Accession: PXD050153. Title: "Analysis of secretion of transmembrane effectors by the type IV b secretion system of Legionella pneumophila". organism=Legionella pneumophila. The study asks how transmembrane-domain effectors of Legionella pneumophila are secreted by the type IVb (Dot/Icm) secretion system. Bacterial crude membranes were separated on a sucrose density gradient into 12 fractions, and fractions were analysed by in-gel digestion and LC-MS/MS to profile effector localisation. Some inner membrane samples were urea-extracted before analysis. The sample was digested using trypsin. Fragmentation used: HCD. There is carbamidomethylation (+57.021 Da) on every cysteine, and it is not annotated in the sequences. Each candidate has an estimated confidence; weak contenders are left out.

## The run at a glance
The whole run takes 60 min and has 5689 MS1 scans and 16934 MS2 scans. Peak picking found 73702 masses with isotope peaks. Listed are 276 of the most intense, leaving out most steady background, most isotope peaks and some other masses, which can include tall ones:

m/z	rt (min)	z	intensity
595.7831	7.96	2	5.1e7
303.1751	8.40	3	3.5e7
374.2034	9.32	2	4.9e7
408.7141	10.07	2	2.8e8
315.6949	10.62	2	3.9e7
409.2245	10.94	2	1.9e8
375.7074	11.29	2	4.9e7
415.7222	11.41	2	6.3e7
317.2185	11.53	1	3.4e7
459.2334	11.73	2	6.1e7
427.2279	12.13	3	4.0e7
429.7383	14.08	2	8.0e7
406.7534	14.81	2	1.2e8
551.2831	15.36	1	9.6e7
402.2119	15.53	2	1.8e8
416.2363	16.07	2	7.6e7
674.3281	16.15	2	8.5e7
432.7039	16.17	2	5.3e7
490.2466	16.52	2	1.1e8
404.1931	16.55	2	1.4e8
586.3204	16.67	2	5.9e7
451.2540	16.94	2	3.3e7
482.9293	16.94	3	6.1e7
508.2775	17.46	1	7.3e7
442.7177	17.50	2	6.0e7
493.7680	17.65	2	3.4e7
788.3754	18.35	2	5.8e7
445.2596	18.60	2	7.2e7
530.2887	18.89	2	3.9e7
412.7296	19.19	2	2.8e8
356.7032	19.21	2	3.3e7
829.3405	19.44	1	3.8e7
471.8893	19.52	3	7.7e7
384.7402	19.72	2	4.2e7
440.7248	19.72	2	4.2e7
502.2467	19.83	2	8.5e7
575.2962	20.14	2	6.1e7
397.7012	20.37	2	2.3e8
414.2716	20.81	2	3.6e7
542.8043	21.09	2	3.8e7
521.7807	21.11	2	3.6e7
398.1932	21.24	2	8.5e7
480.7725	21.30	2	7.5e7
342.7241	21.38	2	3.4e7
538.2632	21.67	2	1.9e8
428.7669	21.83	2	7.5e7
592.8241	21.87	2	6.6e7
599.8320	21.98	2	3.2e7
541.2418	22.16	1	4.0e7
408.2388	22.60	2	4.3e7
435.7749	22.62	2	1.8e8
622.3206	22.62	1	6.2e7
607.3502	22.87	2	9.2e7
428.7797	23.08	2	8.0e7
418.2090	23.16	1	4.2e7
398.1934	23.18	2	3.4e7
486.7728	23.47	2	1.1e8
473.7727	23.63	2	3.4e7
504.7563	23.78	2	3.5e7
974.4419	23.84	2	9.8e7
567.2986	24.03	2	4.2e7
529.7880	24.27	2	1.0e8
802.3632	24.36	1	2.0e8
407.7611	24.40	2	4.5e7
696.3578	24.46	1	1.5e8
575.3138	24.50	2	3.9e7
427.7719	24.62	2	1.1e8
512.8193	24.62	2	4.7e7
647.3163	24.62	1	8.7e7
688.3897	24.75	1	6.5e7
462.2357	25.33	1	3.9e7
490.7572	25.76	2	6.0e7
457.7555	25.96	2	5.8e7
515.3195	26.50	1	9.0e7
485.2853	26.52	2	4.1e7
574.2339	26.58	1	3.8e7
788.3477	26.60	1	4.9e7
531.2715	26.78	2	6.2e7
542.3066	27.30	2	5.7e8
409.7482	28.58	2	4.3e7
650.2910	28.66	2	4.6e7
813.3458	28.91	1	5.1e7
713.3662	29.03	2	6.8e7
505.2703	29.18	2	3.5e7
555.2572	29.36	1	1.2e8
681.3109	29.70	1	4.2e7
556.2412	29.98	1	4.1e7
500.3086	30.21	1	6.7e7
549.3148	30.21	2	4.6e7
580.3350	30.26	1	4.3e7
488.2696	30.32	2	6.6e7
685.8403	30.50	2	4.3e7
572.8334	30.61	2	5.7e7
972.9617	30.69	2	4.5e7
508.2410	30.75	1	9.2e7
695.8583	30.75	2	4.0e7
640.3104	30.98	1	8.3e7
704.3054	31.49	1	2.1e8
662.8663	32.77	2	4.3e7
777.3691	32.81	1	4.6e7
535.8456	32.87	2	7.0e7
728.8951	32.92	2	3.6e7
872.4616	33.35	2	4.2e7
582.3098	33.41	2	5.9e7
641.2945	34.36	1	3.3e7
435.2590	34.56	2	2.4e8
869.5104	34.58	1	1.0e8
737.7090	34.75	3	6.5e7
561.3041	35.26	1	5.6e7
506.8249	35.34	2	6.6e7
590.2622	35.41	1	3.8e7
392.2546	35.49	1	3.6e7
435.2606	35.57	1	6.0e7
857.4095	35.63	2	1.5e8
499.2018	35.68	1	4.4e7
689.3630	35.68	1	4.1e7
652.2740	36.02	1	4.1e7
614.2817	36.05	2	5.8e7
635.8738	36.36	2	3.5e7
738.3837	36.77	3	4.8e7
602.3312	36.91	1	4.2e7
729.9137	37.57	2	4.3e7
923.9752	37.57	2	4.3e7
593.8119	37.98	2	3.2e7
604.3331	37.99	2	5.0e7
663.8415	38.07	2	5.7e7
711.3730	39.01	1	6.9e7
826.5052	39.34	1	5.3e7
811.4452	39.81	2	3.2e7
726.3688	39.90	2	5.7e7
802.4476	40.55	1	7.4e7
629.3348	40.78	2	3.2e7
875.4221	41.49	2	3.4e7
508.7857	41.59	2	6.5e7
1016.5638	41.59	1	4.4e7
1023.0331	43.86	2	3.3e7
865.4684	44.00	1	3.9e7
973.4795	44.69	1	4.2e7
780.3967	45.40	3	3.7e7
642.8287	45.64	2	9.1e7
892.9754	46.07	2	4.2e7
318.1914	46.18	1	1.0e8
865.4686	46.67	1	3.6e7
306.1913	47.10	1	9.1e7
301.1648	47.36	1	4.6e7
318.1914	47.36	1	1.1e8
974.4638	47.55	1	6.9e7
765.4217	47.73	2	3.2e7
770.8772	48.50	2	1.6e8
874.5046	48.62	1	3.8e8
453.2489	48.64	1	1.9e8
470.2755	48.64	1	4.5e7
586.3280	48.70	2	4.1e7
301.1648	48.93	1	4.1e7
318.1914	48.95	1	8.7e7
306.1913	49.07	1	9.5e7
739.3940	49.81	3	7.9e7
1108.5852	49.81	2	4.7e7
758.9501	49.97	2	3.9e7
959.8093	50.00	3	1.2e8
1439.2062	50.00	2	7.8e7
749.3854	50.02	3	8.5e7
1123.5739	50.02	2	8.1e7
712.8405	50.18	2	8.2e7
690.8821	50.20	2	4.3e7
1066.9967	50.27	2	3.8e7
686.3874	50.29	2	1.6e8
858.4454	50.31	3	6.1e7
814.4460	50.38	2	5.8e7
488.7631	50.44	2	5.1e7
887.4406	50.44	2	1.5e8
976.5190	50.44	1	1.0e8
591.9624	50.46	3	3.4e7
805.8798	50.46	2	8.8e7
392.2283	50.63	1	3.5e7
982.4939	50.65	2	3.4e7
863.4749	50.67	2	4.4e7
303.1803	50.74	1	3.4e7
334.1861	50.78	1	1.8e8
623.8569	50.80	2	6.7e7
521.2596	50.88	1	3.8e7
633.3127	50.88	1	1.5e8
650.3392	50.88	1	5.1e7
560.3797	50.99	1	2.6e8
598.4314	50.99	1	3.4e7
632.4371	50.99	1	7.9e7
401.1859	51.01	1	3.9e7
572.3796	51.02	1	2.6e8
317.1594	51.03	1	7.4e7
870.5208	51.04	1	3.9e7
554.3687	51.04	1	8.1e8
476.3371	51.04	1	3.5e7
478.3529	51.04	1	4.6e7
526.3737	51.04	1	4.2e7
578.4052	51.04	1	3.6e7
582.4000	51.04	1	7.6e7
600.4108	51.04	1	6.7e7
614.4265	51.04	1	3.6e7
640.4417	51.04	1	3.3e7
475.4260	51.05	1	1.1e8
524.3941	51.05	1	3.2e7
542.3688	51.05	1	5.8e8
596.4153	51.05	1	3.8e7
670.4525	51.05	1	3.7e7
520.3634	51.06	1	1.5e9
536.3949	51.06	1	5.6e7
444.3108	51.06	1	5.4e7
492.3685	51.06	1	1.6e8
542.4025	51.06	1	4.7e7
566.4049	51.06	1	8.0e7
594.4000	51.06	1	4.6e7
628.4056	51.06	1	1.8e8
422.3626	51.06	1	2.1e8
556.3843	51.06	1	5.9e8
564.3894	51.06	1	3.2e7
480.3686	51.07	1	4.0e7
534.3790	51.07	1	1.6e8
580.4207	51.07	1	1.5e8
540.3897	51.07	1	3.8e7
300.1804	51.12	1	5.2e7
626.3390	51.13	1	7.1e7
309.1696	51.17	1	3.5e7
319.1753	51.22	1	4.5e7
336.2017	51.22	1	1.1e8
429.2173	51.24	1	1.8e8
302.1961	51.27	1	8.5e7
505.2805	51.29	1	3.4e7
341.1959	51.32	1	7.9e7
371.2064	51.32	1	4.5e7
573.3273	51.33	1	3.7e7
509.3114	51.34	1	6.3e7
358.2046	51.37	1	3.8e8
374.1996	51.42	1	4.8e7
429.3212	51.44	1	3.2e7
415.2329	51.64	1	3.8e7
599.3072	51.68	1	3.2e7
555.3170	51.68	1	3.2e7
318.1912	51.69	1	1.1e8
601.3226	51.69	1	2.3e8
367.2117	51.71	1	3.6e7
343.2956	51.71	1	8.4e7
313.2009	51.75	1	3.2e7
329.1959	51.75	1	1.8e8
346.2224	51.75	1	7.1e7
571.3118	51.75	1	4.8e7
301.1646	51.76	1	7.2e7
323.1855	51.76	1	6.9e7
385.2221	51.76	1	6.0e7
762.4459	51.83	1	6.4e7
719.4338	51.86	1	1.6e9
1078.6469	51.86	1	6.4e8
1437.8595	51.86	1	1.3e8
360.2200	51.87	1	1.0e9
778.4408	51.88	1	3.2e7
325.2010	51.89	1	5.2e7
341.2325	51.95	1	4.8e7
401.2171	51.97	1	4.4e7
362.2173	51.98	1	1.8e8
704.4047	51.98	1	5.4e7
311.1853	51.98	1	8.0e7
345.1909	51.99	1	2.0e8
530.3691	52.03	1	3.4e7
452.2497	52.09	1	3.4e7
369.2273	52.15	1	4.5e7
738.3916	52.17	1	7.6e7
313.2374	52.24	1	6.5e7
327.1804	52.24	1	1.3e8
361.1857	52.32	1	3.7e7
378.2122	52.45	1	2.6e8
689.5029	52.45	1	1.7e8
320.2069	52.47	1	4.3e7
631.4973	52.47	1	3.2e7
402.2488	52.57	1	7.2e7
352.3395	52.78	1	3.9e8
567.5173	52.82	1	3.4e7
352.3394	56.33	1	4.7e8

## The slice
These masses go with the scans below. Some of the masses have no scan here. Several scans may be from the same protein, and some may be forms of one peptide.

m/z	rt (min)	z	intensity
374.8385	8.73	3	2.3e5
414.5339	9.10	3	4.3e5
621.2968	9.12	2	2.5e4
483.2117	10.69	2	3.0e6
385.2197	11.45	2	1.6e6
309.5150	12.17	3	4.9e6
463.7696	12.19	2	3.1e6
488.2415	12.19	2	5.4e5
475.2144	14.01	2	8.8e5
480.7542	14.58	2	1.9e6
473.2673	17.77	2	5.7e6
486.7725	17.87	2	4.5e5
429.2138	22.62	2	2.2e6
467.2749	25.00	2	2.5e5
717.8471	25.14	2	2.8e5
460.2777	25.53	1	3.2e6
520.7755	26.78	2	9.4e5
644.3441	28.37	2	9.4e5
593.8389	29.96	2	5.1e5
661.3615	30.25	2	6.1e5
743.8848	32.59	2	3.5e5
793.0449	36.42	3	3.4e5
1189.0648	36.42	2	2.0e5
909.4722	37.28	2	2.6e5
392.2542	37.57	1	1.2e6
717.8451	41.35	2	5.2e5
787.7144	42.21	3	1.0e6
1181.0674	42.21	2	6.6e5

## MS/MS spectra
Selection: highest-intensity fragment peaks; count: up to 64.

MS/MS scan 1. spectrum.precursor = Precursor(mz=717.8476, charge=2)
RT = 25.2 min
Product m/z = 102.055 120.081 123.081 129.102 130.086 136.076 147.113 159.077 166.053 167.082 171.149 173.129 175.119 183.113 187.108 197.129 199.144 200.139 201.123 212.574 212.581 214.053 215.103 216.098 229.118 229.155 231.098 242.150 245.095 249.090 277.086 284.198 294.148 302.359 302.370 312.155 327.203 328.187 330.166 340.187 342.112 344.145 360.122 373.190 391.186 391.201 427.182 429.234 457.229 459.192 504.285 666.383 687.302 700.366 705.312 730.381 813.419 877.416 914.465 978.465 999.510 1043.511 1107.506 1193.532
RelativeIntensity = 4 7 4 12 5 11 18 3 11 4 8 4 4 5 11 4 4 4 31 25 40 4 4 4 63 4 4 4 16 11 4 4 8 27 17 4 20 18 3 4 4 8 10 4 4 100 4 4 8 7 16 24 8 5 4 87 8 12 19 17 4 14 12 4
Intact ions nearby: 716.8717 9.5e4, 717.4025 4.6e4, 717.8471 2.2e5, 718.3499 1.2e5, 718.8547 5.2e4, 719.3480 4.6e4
ID: LDVETM(ox)PELPM(ox)K - 99%
Protein: Phosphoenolpyruvate synthase (ppsA, A0A4T1E0E5)
Peak labels: y1 = 147.113 | y2 = 294.148 | y3 = 391.201 | y4 = 504.285 | y6 = 730.381 | y7 = 877.416 | y8 = 978.465 | y9 = 1107.506 | b2 = 229.118 | b3 = 328.187 | b4 = 457.229 | b6 = 705.312 | y1-H2O = 129.102 | y1-NH3 = 130.086 | y3-CH4SO = 327.203 | y3-H2O = 373.190 | y6-CH4SO = 666.383 | y7-CH4SO = 813.419 | y8-CH4SO = 914.465 | y9-CH4SO = 1043.511 | b6-H2O = 687.302 | a2 = 201.123 | a4 = 429.234 | internal DV-CO = 187.108 | internal DV = 215.103 | internal ET = 231.098 | internal M(ox)P = 245.095 | internal TM(ox) = 249.090 | internal VET-H2O = 312.155 | internal VET = 330.166 | internal PEL = 340.187 | internal DVE = 344.145 | imm E = 102.055

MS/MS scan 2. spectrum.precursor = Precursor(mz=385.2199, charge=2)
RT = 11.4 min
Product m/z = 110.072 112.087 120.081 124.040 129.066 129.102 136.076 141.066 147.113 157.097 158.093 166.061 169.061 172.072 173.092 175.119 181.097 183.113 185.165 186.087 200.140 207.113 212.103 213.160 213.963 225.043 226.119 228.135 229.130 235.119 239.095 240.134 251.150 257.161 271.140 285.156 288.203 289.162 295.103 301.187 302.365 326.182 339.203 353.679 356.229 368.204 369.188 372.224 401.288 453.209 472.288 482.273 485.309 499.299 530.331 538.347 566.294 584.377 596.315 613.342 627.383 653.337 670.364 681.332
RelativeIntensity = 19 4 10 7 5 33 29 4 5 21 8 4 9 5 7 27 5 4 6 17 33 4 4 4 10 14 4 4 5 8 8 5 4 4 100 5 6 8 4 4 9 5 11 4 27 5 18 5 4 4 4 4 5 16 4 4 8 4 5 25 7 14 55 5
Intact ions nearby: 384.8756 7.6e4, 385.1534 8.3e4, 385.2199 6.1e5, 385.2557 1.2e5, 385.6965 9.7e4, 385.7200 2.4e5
ID: VGNIPGGR - 98%
Protein: Small ribosomal subunit protein uS14 (rpsN, Q5ZYN0)
Peak labels: y1 = 175.119 | y3 = 289.162 | y5 = 499.299 | y6 = 613.342 | y7 = 670.364 | b2 = 157.097 | b3 = 271.140 | y1-NH3 = 158.093 | y4-H2O = 368.204 | y4-NH3 = 369.188 | y5-NH3 = 482.273 | y6-NH3 = 596.315 | y7-NH3 = 653.337 | a2 = 129.102 | internal GN = 172.072 | internal NI-CO = 200.140 | internal PGG = 212.103 | internal NI = 228.135 | internal GNI = 285.156 | imm R-NH3 = 112.087

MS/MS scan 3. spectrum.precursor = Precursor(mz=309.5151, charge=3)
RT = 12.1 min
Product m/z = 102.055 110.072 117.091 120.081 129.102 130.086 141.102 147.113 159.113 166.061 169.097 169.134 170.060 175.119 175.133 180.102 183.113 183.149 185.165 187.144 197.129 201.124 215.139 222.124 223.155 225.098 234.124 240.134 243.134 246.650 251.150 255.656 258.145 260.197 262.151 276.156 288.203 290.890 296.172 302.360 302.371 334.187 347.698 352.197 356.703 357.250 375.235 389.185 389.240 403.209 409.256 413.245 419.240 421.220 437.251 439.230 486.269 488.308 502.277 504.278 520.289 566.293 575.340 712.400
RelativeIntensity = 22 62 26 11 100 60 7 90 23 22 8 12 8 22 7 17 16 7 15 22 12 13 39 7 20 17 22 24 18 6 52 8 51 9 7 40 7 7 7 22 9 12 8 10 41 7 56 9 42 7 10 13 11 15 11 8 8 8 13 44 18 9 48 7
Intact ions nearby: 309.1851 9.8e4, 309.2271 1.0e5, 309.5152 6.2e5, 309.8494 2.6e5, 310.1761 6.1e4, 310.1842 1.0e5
ID: TLHSVIEK - 99%
Protein: Acyl-coenzyme A dehydrogenase (JBJ86_06495, A0AAN5T0Y3)
Peak labels: y1 = 147.113 | y2 = 276.156 | y3 = 389.240 | y4 = 488.308 | y5 = 575.340 | y6 = 712.400 | y6(2+) = 356.703 | y7(2+) = 413.245 | b2 = 215.139 | b3 = 352.197 | b4 = 439.230 | y1-H2O = 129.102 | y1-NH3 = 130.086 | y2-H2O = 258.145 | y6-H2O(2+) = 347.698 | b2-H2O = 197.129 | b3-H2O = 334.187 | b4-H2O = 421.220 | b5-H2O = 520.289 | a2 = 187.144 | internal LH-CO = 223.155 | internal HS = 225.098 | internal IE = 243.134 | internal LH = 251.150 | internal LHSV = 437.251 | imm E = 102.055 | imm H = 110.072

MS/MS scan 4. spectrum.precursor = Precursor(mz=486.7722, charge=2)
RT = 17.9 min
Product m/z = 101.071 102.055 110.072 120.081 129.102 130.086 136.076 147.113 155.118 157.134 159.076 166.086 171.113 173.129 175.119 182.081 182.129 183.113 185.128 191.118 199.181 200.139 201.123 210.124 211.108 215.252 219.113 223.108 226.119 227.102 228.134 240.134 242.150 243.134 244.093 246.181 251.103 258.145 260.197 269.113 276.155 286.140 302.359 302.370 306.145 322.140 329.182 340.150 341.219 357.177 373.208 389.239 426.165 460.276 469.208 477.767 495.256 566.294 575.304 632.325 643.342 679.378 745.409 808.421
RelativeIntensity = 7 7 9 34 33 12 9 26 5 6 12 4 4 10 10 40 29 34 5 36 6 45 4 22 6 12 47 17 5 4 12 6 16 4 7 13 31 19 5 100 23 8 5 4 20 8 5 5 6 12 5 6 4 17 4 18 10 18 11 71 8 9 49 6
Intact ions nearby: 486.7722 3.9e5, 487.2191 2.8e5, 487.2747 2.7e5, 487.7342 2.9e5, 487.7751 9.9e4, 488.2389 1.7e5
ID: QVIGDAIEK - 99%
Protein: Pyruvate dehydrogenase E1 component subunit alpha (lpg1558, Q5ZV82)
Peak labels: y1 = 147.113 | y2 = 276.155 | y3 = 389.239 | y4 = 460.276 | y5 = 575.304 | y6 = 632.325 | y7 = 745.409 | y7(2+) = 373.208 | b2 = 228.134 | b3 = 341.219 | y1-H2O = 129.102 | y1-NH3 = 130.086 | y2-H2O = 258.145 | b2-H2O = 210.124 | b2-NH3 = 211.108 | b5-H2O = 495.256 | b6-H2O = 566.294 | b7-H2O = 679.378 | b8-H2O = 808.421 | a1 = 101.071 | a2 = 200.139 | parent-H2O(2+) = 477.767 | internal GDA = 244.093 | internal IGD = 286.140 | internal IGDA = 357.177 | imm E = 102.055

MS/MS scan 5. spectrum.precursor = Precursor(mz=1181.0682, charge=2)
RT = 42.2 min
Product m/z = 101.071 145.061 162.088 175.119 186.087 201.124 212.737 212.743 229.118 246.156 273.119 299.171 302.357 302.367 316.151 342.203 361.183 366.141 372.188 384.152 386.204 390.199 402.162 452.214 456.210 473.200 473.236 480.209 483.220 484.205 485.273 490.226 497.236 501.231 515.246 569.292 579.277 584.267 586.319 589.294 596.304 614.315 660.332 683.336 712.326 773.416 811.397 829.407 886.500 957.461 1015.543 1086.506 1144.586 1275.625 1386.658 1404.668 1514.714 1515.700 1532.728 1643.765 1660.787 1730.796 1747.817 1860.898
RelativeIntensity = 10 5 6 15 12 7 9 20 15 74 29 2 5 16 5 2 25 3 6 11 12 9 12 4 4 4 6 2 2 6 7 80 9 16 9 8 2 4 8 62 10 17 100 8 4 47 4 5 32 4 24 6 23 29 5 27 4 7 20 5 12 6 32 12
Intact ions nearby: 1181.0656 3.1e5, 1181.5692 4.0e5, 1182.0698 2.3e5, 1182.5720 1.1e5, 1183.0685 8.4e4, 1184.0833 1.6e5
ID: VESGQLSQQEMEELLAVEDAR - 99%
Protein: Acyl-coenzyme A dehydrogenase (JBJ86_06495, A0AAN5T0Y3)
Peak labels: y1 = 175.119 | y2 = 246.156 | y3 = 361.183 | y4 = 490.226 | y5 = 589.294 | y6 = 660.332 | y7 = 773.416 | y8 = 886.500 | y9 = 1015.543 | y10 = 1144.586 | y11 = 1275.625 | y12 = 1404.668 | y13 = 1532.728 | y14 = 1660.787 | y15 = 1747.817 | y16 = 1860.898 | b2 = 229.118 | b3 = 316.151 | b5 = 501.231 | b6 = 614.315 | b8 = 829.407 | b9 = 957.461 | b10 = 1086.506 | y4-NH3 = 473.200 | y12-H2O = 1386.658 | y13-H2O = 1514.714 | y13-NH3 = 1515.700 | y14-NH3 = 1643.765 | y15-NH3 = 1730.796 | b5-H2O = 483.220 | b5-NH3 = 484.205 | b6-H2O = 596.304 | b7-H2O = 683.336 | b8-H2O = 811.397 | a2 = 201.124 | a5 = 473.236 | a6 = 586.319 | internal SG = 145.061 | internal GQ = 186.087 | internal SGQ = 273.119 | internal GQL = 299.171 | internal SGQL = 386.204 | internal ESGQ = 402.162 | imm Q = 101.071

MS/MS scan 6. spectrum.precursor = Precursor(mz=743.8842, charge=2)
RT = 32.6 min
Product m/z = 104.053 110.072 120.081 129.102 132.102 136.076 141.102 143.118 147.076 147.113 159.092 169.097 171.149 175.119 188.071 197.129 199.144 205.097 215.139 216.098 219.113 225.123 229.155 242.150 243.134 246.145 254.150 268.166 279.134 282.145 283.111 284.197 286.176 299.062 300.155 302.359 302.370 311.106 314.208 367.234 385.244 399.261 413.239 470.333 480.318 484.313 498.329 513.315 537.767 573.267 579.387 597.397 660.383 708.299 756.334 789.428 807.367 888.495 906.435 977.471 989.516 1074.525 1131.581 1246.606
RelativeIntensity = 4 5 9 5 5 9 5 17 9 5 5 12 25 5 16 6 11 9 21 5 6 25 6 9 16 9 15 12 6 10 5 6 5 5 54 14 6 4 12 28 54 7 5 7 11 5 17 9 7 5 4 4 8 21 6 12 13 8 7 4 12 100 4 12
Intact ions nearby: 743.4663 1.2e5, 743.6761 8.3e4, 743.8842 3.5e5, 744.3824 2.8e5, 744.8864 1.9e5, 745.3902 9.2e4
ID: ELGIPAVVGCGDATK - 99%
Protein: Phosphoenolpyruvate synthase (ppsA, A0A4T1E0E5)
Peak labels: y1 = 147.113 | y7 = 708.299 | y8 = 807.367 | y9 = 906.435 | y10 = 977.471 | y11 = 1074.525 | y11(2+) = 537.767 | b2 = 243.134 | b3 = 300.155 | b4 = 413.239 | y1-H2O = 129.102 | b2-H2O = 225.123 | b3-H2O = 282.145 | a2 = 215.139 | a4 = 385.244 | internal GIP = 268.166 | internal LGI = 284.197 | internal PAVV = 367.234

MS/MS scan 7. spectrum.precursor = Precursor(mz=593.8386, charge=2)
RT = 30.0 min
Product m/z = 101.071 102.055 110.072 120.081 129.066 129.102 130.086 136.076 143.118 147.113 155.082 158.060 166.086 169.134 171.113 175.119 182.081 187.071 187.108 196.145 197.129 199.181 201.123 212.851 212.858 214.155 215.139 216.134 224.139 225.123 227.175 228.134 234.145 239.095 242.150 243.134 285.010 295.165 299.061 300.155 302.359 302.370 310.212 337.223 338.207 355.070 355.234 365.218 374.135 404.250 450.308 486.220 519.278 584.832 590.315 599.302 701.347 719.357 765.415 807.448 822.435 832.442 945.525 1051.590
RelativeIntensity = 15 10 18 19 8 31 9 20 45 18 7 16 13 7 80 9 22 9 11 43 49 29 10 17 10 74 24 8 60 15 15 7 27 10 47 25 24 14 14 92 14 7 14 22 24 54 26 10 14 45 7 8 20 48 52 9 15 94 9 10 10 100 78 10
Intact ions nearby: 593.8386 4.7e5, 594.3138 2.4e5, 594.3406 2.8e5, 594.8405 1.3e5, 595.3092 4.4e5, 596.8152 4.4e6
ID: QLIIEADGLSK - 99%
Protein: Acyl-coenzyme A dehydrogenase (JBJ86_06495, A0AAN5T0Y3)
Peak labels: y1 = 147.113 | y2 = 234.145 | y4 = 404.250 | y5 = 519.278 | y6 = 590.315 | y7 = 719.357 | y8 = 832.442 | y9 = 945.525 | b2 = 242.150 | b3 = 355.234 | y1-H2O = 129.102 | y1-NH3 = 130.086 | y2-H2O = 216.134 | y7-H2O = 701.347 | b2-H2O = 224.139 | b2-NH3 = 225.123 | b3-H2O = 337.223 | b3-NH3 = 338.207 | b4-H2O = 450.308 | b7-H2O = 765.415 | b8-H2O = 822.435 | a1 = 101.071 | a2 = 214.155 | parent-H2O(2+) = 584.832 | internal GL-CO = 143.118 | internal GL = 171.113 | internal AD = 187.071 | internal LI-CO = 199.181 | internal LS = 201.123 | internal IE-CO = 215.139 | internal LI = 227.175 | internal IE = 243.134 | imm E = 102.055

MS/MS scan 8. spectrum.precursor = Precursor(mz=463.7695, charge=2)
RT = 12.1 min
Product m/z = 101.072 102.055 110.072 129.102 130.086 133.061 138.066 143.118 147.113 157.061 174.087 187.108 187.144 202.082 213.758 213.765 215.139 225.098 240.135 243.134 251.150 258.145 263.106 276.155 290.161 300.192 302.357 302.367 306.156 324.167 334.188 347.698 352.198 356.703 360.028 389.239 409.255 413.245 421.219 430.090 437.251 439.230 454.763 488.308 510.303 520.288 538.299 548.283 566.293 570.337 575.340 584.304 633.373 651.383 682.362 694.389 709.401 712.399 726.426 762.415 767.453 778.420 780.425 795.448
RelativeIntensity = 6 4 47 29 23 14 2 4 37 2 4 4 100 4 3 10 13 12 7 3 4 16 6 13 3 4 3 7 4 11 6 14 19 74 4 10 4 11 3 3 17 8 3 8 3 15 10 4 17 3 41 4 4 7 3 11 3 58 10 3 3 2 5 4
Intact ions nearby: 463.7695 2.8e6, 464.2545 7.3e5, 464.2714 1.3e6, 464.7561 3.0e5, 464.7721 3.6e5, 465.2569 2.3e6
The same neutral mass as scan 3, at another charge and at about the same time. The peaks in common include scan 3's y1, y2, y3, y4, y5, y6, y6(2+) and y7(2+).
ID: TLHSVIEK - 99%
Protein: Acyl-coenzyme A dehydrogenase (JBJ86_06495, A0AAN5T0Y3)
Peak labels: y1 = 147.113 | y2 = 276.155 | y3 = 389.239 | y4 = 488.308 | y5 = 575.340 | y6 = 712.399 | y6(2+) = 356.703 | y7(2+) = 413.245 | b2 = 215.139 | b3 = 352.198 | b4 = 439.230 | b5 = 538.299 | b6 = 651.383 | b7 = 780.425 | y1-H2O = 129.102 | y1-NH3 = 130.086 | y2-H2O = 258.145 | y6-H2O = 694.389 | y6-H2O(2+) = 347.698 | b3-H2O = 334.188 | b4-H2O = 421.219 | b5-H2O = 520.288 | b6-H2O = 633.373 | b7-H2O = 762.415 | a2 = 187.144 | a5 = 510.303 | parent-H2O(2+) = 454.763 | internal SV = 187.108 | internal HS = 225.098 | internal IE = 243.134 | internal LH = 251.150 | internal SVI = 300.192 | internal HSV-H2O = 306.156 | internal HSV = 324.167 | internal LHSV = 437.251 | imm E = 102.055 | imm H = 110.072

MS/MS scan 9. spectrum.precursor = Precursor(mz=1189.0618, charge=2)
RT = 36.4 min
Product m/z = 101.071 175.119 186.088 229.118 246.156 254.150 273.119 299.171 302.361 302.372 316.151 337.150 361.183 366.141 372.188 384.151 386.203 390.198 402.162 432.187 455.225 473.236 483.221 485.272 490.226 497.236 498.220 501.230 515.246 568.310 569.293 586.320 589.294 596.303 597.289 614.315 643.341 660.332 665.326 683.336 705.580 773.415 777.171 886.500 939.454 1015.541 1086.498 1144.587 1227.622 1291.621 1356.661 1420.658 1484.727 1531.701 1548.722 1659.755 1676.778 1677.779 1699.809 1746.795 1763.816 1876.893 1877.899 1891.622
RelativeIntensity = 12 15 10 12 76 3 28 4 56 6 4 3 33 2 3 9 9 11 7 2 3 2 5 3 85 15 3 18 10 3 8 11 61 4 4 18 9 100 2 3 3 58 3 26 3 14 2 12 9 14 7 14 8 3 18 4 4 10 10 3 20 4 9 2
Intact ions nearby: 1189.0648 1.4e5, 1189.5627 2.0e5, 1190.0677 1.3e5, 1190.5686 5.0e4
Against scan 5, this peptide measures about 15.99 Da heavier. The peaks in common include that scan's y3, y4, y5, y6, y7, y8, y9 and y10. Shifted by that mass: scan 5's y11 to 1291.621, y12 to 1420.658, y13 to 1548.722, y14 to 1676.778, y15 to 1763.816.
ID: VESGQLSQQEM(ox)EELLAVEDAR - 99%
Protein: Acyl-coenzyme A dehydrogenase (JBJ86_06495, A0AAN5T0Y3)
Peak labels: y1 = 175.119 | y2 = 246.156 | y3 = 361.183 | y4 = 490.226 | y5 = 589.294 | y6 = 660.332 | y7 = 773.415 | y8 = 886.500 | y9 = 1015.541 | y10 = 1144.587 | y11 = 1291.621 | y12 = 1420.658 | y13 = 1548.722 | y14 = 1676.778 | y15 = 1763.816 | y16 = 1876.893 | b2 = 229.118 | b3 = 316.151 | b5 = 501.230 | b6 = 614.315 | b10 = 1086.498 | y11-CH4SO = 1227.622 | y12-CH4SO = 1356.661 | y13-CH4SO = 1484.727 | y13-NH3 = 1531.701 | y14-NH3 = 1659.755 | y15-CH4SO = 1699.809 | y15-NH3 = 1746.795 | b5-H2O = 483.221 | b6-H2O = 596.303 | b6-NH3 = 597.289 | b7-H2O = 683.336 | b9-H2O = 939.454 | a5 = 473.236 | a6 = 586.320 | internal GQ = 186.088 | internal SGQ = 273.119 | internal GQL = 299.171 | internal SGQL = 386.203 | internal ESGQ = 402.162 | imm Q = 101.071

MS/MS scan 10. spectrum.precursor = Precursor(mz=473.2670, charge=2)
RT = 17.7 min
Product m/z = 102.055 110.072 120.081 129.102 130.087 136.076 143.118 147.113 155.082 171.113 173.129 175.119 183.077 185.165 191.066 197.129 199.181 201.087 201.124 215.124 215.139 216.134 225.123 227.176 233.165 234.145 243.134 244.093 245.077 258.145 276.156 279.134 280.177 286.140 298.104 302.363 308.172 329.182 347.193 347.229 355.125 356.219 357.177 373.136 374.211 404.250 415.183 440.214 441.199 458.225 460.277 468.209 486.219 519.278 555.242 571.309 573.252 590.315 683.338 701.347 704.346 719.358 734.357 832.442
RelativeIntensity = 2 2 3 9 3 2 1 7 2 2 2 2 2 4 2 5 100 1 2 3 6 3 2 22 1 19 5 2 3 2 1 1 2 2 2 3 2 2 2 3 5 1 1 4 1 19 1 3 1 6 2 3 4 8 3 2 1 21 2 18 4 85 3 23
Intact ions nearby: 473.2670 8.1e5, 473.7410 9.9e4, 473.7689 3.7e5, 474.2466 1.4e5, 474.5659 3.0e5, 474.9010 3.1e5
Relative to scan 7, the neutral mass is about 241.14 Da lighter. Recurring here: scan 7's y1, y2, y4, y5, y6, y7 and y8.
ID: IIEADGLSK - 99%
Protein: Acyl-coenzyme A dehydrogenase (JBJ86_06495, A0AAN5T0Y3)
Peak labels: y1 = 147.113 | y2 = 234.145 | y3 = 347.229 | y4 = 404.250 | y5 = 519.278 | y6 = 590.315 | y7 = 719.358 | y8 = 832.442 | b2 = 227.176 | b3 = 356.219 | y1-H2O = 129.102 | y1-NH3 = 130.087 | y2-H2O = 216.134 | y7-H2O = 701.347 | a2 = 199.181 | internal GL-CO = 143.118 | internal GL = 171.113 | internal LS-CO = 173.129 | internal EA-H2O = 183.077 | internal EA = 201.087 | internal LS = 201.124 | internal IE-CO = 215.139 | internal IE-H2O = 225.123 | internal IE = 243.134 | internal ADG = 244.093 | internal GLS = 258.145 | internal DGL = 286.140 | internal ADGL = 357.177 | internal EADG = 373.136 | imm E = 102.055

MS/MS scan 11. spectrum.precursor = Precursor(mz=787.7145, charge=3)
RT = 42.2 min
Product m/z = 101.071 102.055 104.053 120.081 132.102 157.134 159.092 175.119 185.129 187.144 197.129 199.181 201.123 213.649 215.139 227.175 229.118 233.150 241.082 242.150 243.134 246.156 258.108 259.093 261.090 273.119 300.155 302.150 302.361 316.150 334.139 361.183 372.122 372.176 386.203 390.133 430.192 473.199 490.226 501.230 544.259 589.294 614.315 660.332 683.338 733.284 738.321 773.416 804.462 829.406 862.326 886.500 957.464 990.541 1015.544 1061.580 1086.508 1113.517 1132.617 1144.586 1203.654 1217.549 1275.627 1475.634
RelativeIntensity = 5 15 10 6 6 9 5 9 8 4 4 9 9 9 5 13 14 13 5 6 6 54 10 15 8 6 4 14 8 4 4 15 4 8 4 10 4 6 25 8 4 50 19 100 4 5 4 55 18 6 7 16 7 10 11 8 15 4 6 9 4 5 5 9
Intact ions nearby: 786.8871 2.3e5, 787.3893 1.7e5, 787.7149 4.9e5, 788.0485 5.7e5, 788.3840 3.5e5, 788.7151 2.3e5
The same neutral mass as scan 5, in a different charge state and at about the same time. Shared peaks include that scan's y4, y5, y6, y7, y8, y9, y10 and y11.
ID: VESGQLSQQEMEELLAVEDAR - 99%
Protein: Acyl-coenzyme A dehydrogenase (JBJ86_06495, A0AAN5T0Y3)
Peak labels: y1 = 175.119 | y2 = 246.156 | y3 = 361.183 | y4 = 490.226 | y5 = 589.294 | y6 = 660.332 | y7 = 773.416 | y8 = 886.500 | y9 = 1015.544 | y10 = 1144.586 | y11 = 1275.627 | b2 = 229.118 | b3 = 316.150 | b5 = 501.230 | b6 = 614.315 | b8 = 829.406 | b9 = 957.464 | b10 = 1086.508 | b11 = 1217.549 | b13 = 1475.634 | y4-NH3 = 473.199 | b7-H2O = 683.338 | a2 = 201.123 | internal LA-CO = 157.134 | internal LA = 185.129 | internal LL-CO = 199.181 | internal EL-CO = 215.139 | internal LL = 227.175 | internal EE-H2O = 241.082 | internal QL = 242.150 | internal EL = 243.134 | internal QE = 258.108 | internal EE = 259.093 | internal EM = 261.090 | internal SGQ = 273.119 | internal AVE = 300.155 | internal EME-H2O = 372.122 | internal EEL = 372.176 | internal SGQL = 386.203 | internal EME = 390.133 | imm Q = 101.071 | imm E = 102.055 | imm M = 104.053

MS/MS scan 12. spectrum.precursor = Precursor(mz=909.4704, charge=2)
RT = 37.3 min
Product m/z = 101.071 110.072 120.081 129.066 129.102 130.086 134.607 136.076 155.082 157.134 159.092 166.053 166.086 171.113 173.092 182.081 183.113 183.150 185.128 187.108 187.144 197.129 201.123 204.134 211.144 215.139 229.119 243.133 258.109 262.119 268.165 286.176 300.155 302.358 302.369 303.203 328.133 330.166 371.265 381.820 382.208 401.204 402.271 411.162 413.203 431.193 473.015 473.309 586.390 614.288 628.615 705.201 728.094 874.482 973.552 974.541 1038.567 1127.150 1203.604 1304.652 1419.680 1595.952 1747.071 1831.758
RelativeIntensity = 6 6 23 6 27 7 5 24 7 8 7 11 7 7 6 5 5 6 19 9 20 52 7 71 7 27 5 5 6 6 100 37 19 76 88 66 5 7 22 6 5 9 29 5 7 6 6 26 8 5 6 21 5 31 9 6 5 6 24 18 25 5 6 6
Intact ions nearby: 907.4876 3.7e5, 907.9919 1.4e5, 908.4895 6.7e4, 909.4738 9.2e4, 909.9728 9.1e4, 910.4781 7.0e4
ID: LTALDTDDVCQLAVVGK - 99%
Protein: Phosphoenolpyruvate synthase (ppsA, A0A4T1E0E5)
Peak labels: y2 = 204.134 | y3 = 303.203 | y4 = 402.271 | y5 = 473.309 | y6 = 586.390 | y8 = 874.482 | y9 = 973.552 | y11 = 1203.604 | y12 = 1304.652 | y13 = 1419.680 | b2 = 215.139 | b3 = 286.176 | y1-H2O = 129.102 | y1-NH3 = 130.086 | y2-NH3 = 187.108 | b2-H2O = 197.129 | b3-H2O = 268.165 | a2 = 187.144 | internal TA-H2O = 155.082 | internal AL-CO = 157.134 | internal AV = 171.113 | internal TA = 173.092 | internal AL = 185.128 | internal LD-CO = 201.123 | internal LD = 229.119 | internal ALD = 300.155 | internal LDT = 330.166 | internal TALD = 401.204 | imm Q = 101.071

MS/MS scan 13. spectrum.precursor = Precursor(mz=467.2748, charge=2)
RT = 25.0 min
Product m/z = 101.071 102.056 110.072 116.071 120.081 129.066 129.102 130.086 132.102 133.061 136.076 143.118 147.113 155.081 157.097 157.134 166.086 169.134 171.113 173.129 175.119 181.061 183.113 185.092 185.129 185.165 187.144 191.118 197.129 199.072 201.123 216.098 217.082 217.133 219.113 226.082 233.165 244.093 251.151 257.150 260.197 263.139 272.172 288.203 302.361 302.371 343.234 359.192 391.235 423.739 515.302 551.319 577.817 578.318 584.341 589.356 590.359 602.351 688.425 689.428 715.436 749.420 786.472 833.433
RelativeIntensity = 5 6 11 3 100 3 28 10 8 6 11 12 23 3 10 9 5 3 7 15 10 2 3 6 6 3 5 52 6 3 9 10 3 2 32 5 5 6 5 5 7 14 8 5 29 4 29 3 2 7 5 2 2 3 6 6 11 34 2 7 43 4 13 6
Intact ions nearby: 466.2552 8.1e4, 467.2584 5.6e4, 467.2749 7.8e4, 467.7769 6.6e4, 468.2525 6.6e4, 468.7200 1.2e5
ID: FALGTTPVK - 85% or something unlisted - 15%
Protein: Uncharacterized protein (NCTC12000_01894, A0A378K560)
Peak labels: y1 = 147.113 | y3 = 343.234 | y6 = 602.351 | y7 = 715.436 | y8 = 786.472 | b2 = 219.113 | y1-H2O = 129.102 | y1-NH3 = 130.086 | y6-H2O = 584.341 | a2 = 191.118 | internal LG-CO = 143.118 | internal AL-CO = 157.134 | internal PV-CO = 169.134 | internal LG = 171.113 | internal AL = 185.129 | internal PV = 197.129 | imm F = 120.081

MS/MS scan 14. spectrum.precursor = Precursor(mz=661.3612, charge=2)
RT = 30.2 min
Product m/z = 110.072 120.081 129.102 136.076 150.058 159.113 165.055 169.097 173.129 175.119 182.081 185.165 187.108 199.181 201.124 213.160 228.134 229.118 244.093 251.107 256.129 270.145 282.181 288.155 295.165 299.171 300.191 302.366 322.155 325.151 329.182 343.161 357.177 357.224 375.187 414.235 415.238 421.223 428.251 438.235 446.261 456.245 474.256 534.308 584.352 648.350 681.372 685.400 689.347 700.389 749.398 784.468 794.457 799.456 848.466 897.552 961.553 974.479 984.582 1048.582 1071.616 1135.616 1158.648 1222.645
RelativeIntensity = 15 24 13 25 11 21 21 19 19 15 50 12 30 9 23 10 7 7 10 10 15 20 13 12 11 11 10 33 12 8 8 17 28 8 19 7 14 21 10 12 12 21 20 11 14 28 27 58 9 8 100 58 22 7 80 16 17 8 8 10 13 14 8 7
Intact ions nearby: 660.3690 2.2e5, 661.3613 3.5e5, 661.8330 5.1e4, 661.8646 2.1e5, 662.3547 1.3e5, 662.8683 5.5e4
ID: VSSSLVTNIVM(ox)R - 99%
Protein: General secretion pathway protein F (gspF, Q5ZVS7)
Peak labels: y1 = 175.119 | y2 = 322.155 | y3 = 421.223 | y4 = 534.308 | y5 = 648.350 | y6 = 749.398 | y7 = 848.466 | y8 = 961.553 | y9 = 1048.582 | y10 = 1135.616 | y11 = 1222.645 | b2 = 187.108 | b5 = 474.256 | y3-CH4SO = 357.224 | y5-CH4SO = 584.352 | y6-CH4SO = 685.400 | y7-CH4SO = 784.468 | y8-CH4SO = 897.552 | y9-CH4SO = 984.582 | y10-CH4SO = 1071.616 | y11-CH4SO = 1158.648 | b2-H2O = 169.097 | b3-H2O = 256.129 | b4-H2O = 343.161 | b5-H2O = 456.245 | a2 = 159.113 | a5 = 446.261 | internal SSL-H2O = 270.145 | internal SLV-H2O = 282.181 | internal SSL = 288.155 | internal SLV = 300.191 | internal TNI = 329.182 | internal SSSL = 375.187 | internal LVTN = 428.251

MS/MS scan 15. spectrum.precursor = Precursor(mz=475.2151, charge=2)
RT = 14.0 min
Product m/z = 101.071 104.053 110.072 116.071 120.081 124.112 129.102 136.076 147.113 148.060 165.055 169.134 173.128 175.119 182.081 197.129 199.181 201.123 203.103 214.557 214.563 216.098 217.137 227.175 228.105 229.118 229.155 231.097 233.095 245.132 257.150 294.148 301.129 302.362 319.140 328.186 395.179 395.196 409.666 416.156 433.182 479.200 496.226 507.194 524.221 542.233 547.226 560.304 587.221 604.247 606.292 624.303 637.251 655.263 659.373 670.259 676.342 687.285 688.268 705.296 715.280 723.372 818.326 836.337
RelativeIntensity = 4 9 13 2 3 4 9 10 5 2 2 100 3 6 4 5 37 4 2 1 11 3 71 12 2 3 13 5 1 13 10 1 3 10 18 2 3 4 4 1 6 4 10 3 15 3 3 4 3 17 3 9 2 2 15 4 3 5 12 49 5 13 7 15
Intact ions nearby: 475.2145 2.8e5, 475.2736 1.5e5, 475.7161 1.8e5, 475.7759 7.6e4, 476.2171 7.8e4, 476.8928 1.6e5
ID: LMTGNNHY - 99%
Protein: Acyl-coenzyme A dehydrogenase (JBJ86_06495, A0AAN5T0Y3)
Peak labels: y1 = 182.081 | y2 = 319.140 | y3 = 433.182 | y4 = 547.226 | y5 = 604.247 | y6 = 705.296 | y7 = 836.337 | b2 = 245.132 | y2-H2O = 301.129 | y3-NH3 = 416.156 | y5-NH3 = 587.221 | y6-H2O = 687.285 | y6-NH3 = 688.268 | y7-H2O = 818.326 | y7-H2O(2+) = 409.666 | a2 = 217.137 | internal MT = 233.095 | imm M = 104.053 | imm H = 110.072 | imm Y = 136.076

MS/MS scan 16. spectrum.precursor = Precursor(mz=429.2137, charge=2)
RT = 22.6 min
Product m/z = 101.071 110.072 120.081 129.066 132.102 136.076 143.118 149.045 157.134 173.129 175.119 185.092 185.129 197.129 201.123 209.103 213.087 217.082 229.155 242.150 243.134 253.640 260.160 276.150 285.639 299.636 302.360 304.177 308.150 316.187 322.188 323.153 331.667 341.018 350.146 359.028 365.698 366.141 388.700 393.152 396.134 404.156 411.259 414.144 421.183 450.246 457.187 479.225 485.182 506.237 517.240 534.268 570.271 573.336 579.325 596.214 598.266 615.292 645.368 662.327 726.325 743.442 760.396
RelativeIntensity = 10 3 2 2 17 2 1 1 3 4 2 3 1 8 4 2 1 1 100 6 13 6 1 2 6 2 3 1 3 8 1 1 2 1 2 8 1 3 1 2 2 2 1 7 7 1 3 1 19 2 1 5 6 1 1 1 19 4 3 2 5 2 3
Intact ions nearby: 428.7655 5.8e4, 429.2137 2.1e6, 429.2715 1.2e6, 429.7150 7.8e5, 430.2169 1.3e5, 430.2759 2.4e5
ID: M(ox)EHALQL - 95%
Protein: Acyl-coenzyme A dehydrogenase (JBJ86_06495, A0AAN5T0Y3)
Peak labels: y1 = 132.102 | y2 = 260.160 | b3 = 414.144 | b4 = 485.182 | b5 = 598.266 | b5(2+) = 299.636 | b6 = 726.325 | y2-H2O = 242.150 | y2-NH3 = 243.134 | b2-CH4SO = 213.087 | b3-CH4SO = 350.146 | b3-H2O = 396.134 | b4-CH4SO = 421.183 | b5-CH4SO = 534.268 | b6-CH4SO = 662.327 | a4 = 457.187 | a5 = 570.271 | internal HAL = 322.188 | internal HALQ = 450.246 | imm Q = 101.071 | imm H = 110.072

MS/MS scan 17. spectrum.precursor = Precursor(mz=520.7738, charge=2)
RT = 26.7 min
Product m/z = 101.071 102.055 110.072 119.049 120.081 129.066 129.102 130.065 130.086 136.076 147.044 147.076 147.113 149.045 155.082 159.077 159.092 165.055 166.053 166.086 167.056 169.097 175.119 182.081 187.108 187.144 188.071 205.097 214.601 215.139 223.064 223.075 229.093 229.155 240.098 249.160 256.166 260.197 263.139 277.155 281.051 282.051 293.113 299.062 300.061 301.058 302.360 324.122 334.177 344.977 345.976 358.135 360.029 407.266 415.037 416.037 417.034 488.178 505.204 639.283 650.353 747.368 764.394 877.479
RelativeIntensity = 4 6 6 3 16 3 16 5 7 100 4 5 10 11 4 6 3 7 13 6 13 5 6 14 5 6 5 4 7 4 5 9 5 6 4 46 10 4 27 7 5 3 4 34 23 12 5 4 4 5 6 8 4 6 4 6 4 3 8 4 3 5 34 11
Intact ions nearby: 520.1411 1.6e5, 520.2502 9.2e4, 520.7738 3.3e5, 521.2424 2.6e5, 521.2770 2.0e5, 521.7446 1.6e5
ID: YLNNEFIK - 95%
Protein: GTPase Der (der, Q5ZV99)
Peak labels: y1 = 147.113 | y2 = 260.197 | y3 = 407.266 | y5 = 650.353 | y6 = 764.394 | y7 = 877.479 | b2 = 277.155 | y1-H2O = 129.102 | y1-NH3 = 130.086 | y6-NH3 = 747.368 | a2 = 249.160 | internal NNE = 358.135 | internal NNEF = 505.204 | imm E = 102.055 | imm F = 120.081 | imm Y = 136.076

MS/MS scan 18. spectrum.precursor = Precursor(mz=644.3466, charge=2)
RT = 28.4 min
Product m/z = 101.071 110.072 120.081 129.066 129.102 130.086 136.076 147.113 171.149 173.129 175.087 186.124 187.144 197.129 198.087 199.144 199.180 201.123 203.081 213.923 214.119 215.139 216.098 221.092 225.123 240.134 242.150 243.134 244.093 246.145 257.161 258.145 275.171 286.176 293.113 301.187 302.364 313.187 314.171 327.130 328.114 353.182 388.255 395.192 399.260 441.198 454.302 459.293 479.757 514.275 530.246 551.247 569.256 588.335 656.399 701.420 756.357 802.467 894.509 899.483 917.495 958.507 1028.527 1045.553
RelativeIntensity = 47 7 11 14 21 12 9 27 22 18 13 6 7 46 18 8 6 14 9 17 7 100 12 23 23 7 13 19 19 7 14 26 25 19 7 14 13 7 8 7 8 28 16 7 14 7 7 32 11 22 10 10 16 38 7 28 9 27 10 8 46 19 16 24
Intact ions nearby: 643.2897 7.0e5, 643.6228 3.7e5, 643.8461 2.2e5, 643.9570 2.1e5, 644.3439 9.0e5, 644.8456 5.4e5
ID: EIQDTLEAIQK - 99%
Protein: MCE family protein (JBJ86_07125, A0A2S6FC29)
Peak labels: y1 = 147.113 | y2 = 275.171 | y3 = 388.255 | y4 = 459.293 | y5 = 588.335 | y6 = 701.420 | y7 = 802.467 | y8 = 917.495 | y9 = 1045.553 | b2 = 243.134 | y1-H2O = 129.102 | y1-NH3 = 130.086 | y2-H2O = 257.161 | y2-NH3 = 258.145 | y8-H2O = 899.483 | y9-NH3 = 1028.527 | y9-H2O(2+) = 514.275 | b2-H2O = 225.123 | b3-H2O = 353.182 | b5-H2O = 569.256 | a2 = 215.139 | internal QD-CO = 216.098 | internal IQ = 242.150 | internal QD = 244.093 | internal AIQ = 313.187 | internal LEA = 314.171 | imm Q = 101.071

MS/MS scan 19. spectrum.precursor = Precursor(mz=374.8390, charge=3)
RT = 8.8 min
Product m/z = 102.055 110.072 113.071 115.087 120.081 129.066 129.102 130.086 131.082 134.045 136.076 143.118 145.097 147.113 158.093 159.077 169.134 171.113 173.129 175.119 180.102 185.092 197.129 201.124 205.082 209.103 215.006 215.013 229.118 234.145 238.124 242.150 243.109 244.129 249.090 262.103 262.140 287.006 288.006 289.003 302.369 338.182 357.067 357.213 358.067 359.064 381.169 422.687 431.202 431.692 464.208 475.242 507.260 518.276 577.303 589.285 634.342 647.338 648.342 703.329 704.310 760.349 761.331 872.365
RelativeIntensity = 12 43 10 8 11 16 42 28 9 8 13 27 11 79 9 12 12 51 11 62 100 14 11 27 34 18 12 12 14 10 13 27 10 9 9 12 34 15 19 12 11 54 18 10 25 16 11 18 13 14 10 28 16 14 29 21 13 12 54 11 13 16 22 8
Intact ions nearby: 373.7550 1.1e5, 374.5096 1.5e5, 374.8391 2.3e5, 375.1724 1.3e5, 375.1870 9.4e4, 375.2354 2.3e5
ID: LM(ox)TGN(deam)NHYR - 95%
Protein: Acyl-coenzyme A dehydrogenase (JBJ86_06495, A0AAN5T0Y3)
Peak labels: y1 = 175.119 | y2 = 338.182 | y3 = 475.242 | y3(2+) = 238.124 | y4 = 589.285 | y5 = 704.310 | y6 = 761.331 | y6(2+) = 381.169 | y7(2+) = 431.692 | y1-NH3 = 158.093 | y7-H2O(2+) = 422.687 | b2-CH4SO = 197.129 | imm H = 110.072 | imm Y = 136.076

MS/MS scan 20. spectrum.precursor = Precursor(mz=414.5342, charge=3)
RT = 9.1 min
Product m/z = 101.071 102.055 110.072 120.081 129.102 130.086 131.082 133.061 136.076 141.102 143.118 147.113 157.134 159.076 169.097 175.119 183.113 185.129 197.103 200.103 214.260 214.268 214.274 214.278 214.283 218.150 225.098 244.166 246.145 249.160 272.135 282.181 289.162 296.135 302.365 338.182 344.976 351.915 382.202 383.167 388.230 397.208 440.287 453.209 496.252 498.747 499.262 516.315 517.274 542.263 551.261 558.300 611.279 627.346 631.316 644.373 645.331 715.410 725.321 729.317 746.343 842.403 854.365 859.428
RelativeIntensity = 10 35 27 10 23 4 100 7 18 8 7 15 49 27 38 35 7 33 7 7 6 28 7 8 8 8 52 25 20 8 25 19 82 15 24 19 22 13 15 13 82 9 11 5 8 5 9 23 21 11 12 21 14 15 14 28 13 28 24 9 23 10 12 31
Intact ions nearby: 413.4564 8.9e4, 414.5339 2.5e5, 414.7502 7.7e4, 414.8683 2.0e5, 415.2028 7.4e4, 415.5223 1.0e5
ID: SASHLDNEVNR - 99%
Protein: General secretion pathway protein F (gspF, Q5ZVS7)
Peak labels: y1 = 175.119 | y2 = 289.162 | y3 = 388.230 | y4 = 517.274 | y5 = 631.316 | y6 = 746.343 | y7 = 859.428 | y8(2+) = 498.747 | y9(2+) = 542.263 | b2 = 159.076 | b4 = 383.167 | b5 = 496.252 | b6 = 611.279 | b7 = 725.321 | b8 = 854.365 | y2-NH3 = 272.135 | y4-H2O = 499.262 | y6-NH3 = 729.317 | y7-NH3 = 842.403 | a2 = 131.082 | internal SH-CO = 197.103 | internal SH = 225.098 | internal ASH = 296.135 | internal SHL = 338.182 | internal SHLD = 453.209 | imm E = 102.055 | imm H = 110.072

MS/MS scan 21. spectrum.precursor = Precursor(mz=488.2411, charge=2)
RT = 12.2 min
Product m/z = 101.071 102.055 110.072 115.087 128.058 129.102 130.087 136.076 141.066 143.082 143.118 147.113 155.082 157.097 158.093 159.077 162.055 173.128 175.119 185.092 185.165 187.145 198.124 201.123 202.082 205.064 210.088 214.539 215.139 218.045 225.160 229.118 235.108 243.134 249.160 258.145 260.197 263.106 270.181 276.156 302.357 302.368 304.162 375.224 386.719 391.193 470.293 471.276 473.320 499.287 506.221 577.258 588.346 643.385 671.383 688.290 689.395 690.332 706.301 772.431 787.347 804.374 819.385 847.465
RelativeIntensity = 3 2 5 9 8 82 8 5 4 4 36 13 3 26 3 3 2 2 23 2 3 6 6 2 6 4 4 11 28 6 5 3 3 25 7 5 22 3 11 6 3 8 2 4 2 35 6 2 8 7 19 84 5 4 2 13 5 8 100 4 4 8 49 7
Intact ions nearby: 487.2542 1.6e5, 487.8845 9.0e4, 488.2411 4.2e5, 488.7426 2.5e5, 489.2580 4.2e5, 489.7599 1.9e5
ID: GVIEADSER - 99%
Protein: General secretion pathway protein F (gspF, Q5ZVS7)
Peak labels: y1 = 175.119 | y2 = 304.162 | y3 = 391.193 | y4 = 506.221 | y5 = 577.258 | y6 = 706.301 | y7 = 819.385 | b2 = 157.097 | b3 = 270.181 | y1-NH3 = 158.093 | y6-H2O = 688.290 | a2 = 129.102 | internal IE-CO = 215.139 | internal IE = 243.134 | imm E = 102.055

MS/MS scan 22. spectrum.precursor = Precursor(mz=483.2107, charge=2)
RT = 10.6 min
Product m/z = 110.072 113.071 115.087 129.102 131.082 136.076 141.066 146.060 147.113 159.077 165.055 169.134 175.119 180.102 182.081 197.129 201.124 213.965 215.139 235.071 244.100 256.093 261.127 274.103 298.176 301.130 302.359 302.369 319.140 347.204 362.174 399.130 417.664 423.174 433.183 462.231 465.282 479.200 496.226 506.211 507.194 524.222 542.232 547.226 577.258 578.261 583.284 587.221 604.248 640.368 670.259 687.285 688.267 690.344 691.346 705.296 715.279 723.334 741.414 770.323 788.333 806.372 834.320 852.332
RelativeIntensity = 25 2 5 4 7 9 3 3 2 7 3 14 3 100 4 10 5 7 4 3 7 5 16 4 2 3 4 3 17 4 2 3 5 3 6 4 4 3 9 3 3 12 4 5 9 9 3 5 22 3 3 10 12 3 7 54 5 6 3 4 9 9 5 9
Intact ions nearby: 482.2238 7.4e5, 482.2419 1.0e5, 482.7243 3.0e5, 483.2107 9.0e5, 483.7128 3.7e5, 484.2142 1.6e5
Relative to scan 15, this peptide measures about 15.99 Da heavier. Shared peaks include scan 15's y1, y2, y3, y4, y5 and y6. Moved by the same mass: that scan's b2 to 261.127, y7 to 852.332.
ID: LM(ox)TGNNHY - 99%
Protein: Acyl-coenzyme A dehydrogenase (JBJ86_06495, A0AAN5T0Y3)
Peak labels: y1 = 182.081 | y2 = 319.140 | y3 = 433.183 | y4 = 547.226 | y5 = 604.248 | y6 = 705.296 | y7 = 852.332 | b2 = 261.127 | b3 = 362.174 | y2-H2O = 301.130 | y5-NH3 = 587.221 | y6-H2O = 687.285 | y6-NH3 = 688.267 | y7-CH4SO = 788.333 | y7-H2O = 834.320 | y7-H2O(2+) = 417.664 | b2-CH4SO = 197.129 | b3-CH4SO = 298.176 | b6-CH4SO = 583.284 | internal GNNH = 423.174 | imm H = 110.072 | imm Y = 136.076

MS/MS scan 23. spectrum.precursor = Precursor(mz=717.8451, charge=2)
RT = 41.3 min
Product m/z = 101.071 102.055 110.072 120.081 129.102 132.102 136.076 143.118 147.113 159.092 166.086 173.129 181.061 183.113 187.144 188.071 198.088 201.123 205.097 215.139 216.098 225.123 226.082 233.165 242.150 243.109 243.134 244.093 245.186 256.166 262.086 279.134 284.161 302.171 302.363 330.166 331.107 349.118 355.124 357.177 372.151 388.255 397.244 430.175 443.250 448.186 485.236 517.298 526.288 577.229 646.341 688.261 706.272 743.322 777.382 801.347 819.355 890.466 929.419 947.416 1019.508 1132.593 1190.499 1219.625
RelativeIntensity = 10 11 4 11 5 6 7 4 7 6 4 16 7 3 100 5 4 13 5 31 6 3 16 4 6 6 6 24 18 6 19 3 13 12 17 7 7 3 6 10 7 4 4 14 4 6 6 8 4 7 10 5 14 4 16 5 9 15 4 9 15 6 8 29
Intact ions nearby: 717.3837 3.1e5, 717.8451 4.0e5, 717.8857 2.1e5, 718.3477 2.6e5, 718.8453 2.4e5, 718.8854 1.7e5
ID: NM(ox)SVEELQNELL - 99%
Protein: Large ribosomal subunit protein uL29 (rpmC, Q5ZYN5)
Peak labels: y1 = 132.102 | y2 = 245.186 | b2 = 262.086 | b3 = 349.118 | b4 = 448.186 | b5 = 577.229 | b6 = 706.272 | b7 = 819.355 | b8 = 947.416 | b10 = 1190.499 | b2-CH4SO = 198.088 | b3-H2O = 331.107 | b4-H2O = 430.175 | b6-H2O = 688.261 | b7-H2O = 801.347 | internal NEL = 357.177 | internal QNE = 372.151 | internal ELQN = 485.236 | imm Q = 101.071 | imm E = 102.055

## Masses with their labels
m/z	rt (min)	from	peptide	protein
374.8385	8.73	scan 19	LM(ox)TGN(deam)NHYR	Acyl-coenzyme A dehydrogenase (A0AAN5T0Y3)
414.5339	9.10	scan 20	SASHLDNEVNR	gspF
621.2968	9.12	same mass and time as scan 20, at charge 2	SASHLDNEVNR	gspF
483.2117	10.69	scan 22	LM(ox)TGNNHY	Acyl-coenzyme A dehydrogenase (A0AAN5T0Y3)
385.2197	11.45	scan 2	VGNIPGGR	rpsN
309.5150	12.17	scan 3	TLHSVIEK	Acyl-coenzyme A dehydrogenase (A0AAN5T0Y3)
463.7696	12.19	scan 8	TLHSVIEK	Acyl-coenzyme A dehydrogenase (A0AAN5T0Y3)
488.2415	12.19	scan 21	GVIEADSER	gspF
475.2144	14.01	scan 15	LMTGNNHY	Acyl-coenzyme A dehydrogenase (A0AAN5T0Y3)
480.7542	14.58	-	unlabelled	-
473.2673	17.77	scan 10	IIEADGLSK	Acyl-coenzyme A dehydrogenase (A0AAN5T0Y3)
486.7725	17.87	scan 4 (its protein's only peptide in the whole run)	QVIGDAIEK	Pyruvate dehydrogenase E1 component subunit alpha (Q5ZV82) (rests on one peptide)
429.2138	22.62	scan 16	M(ox)EHALQL	Acyl-coenzyme A dehydrogenase (A0AAN5T0Y3)
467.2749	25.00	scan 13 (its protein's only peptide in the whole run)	FALGTTPVK	Uncharacterized protein (A0A378K560) (rests on one peptide)
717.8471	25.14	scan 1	LDVETM(ox)PELPM(ox)K	ppsA
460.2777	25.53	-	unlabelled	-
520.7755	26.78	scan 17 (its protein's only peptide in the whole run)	YLNNEFIK	der (rests on one peptide)
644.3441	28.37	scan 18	EIQDTLEAIQK	MCE family protein (A0A2S6FC29)
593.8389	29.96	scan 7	QLIIEADGLSK	Acyl-coenzyme A dehydrogenase (A0AAN5T0Y3)
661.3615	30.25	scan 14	VSSSLVTNIVM(ox)R	gspF
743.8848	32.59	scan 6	ELGIPAVVGCGDATK	ppsA
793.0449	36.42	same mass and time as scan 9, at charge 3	VESGQLSQQEM(ox)EELLAVEDAR	Acyl-coenzyme A dehydrogenase (A0AAN5T0Y3)
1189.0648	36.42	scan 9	VESGQLSQQEM(ox)EELLAVEDAR	Acyl-coenzyme A dehydrogenase (A0AAN5T0Y3)
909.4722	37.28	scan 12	LTALDTDDVCQLAVVGK	ppsA
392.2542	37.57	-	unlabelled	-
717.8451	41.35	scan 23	NM(ox)SVEELQNELL	rpmC
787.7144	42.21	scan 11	VESGQLSQQEMEELLAVEDAR	Acyl-coenzyme A dehydrogenase (A0AAN5T0Y3)
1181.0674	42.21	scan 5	VESGQLSQQEMEELLAVEDAR	Acyl-coenzyme A dehydrogenase (A0AAN5T0Y3)

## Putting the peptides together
- Scans 1, 6 and 12: 3 peptides of Phosphoenolpyruvate synthase (ppsA, A0A4T1E0E5). These scans cover residues 70-86, 429-443 and 475-486 of its 795 residues.
- Scans 3, 5, 7, 8, 9, 10, 11, 15, 16, 19 and 22: 7 peptides of Acyl-coenzyme A dehydrogenase (JBJ86_06495, A0AAN5T0Y3). These scans cover residues 697-705, 725-740, 761-781 and 799-806 of its 812 residues.
- Scans 14, 20 and 21: 3 peptides of General secretion pathway protein F (gspF, Q5ZVS7). These scans cover residues 18-26, 288-299 and 349-359 of its 399 residues.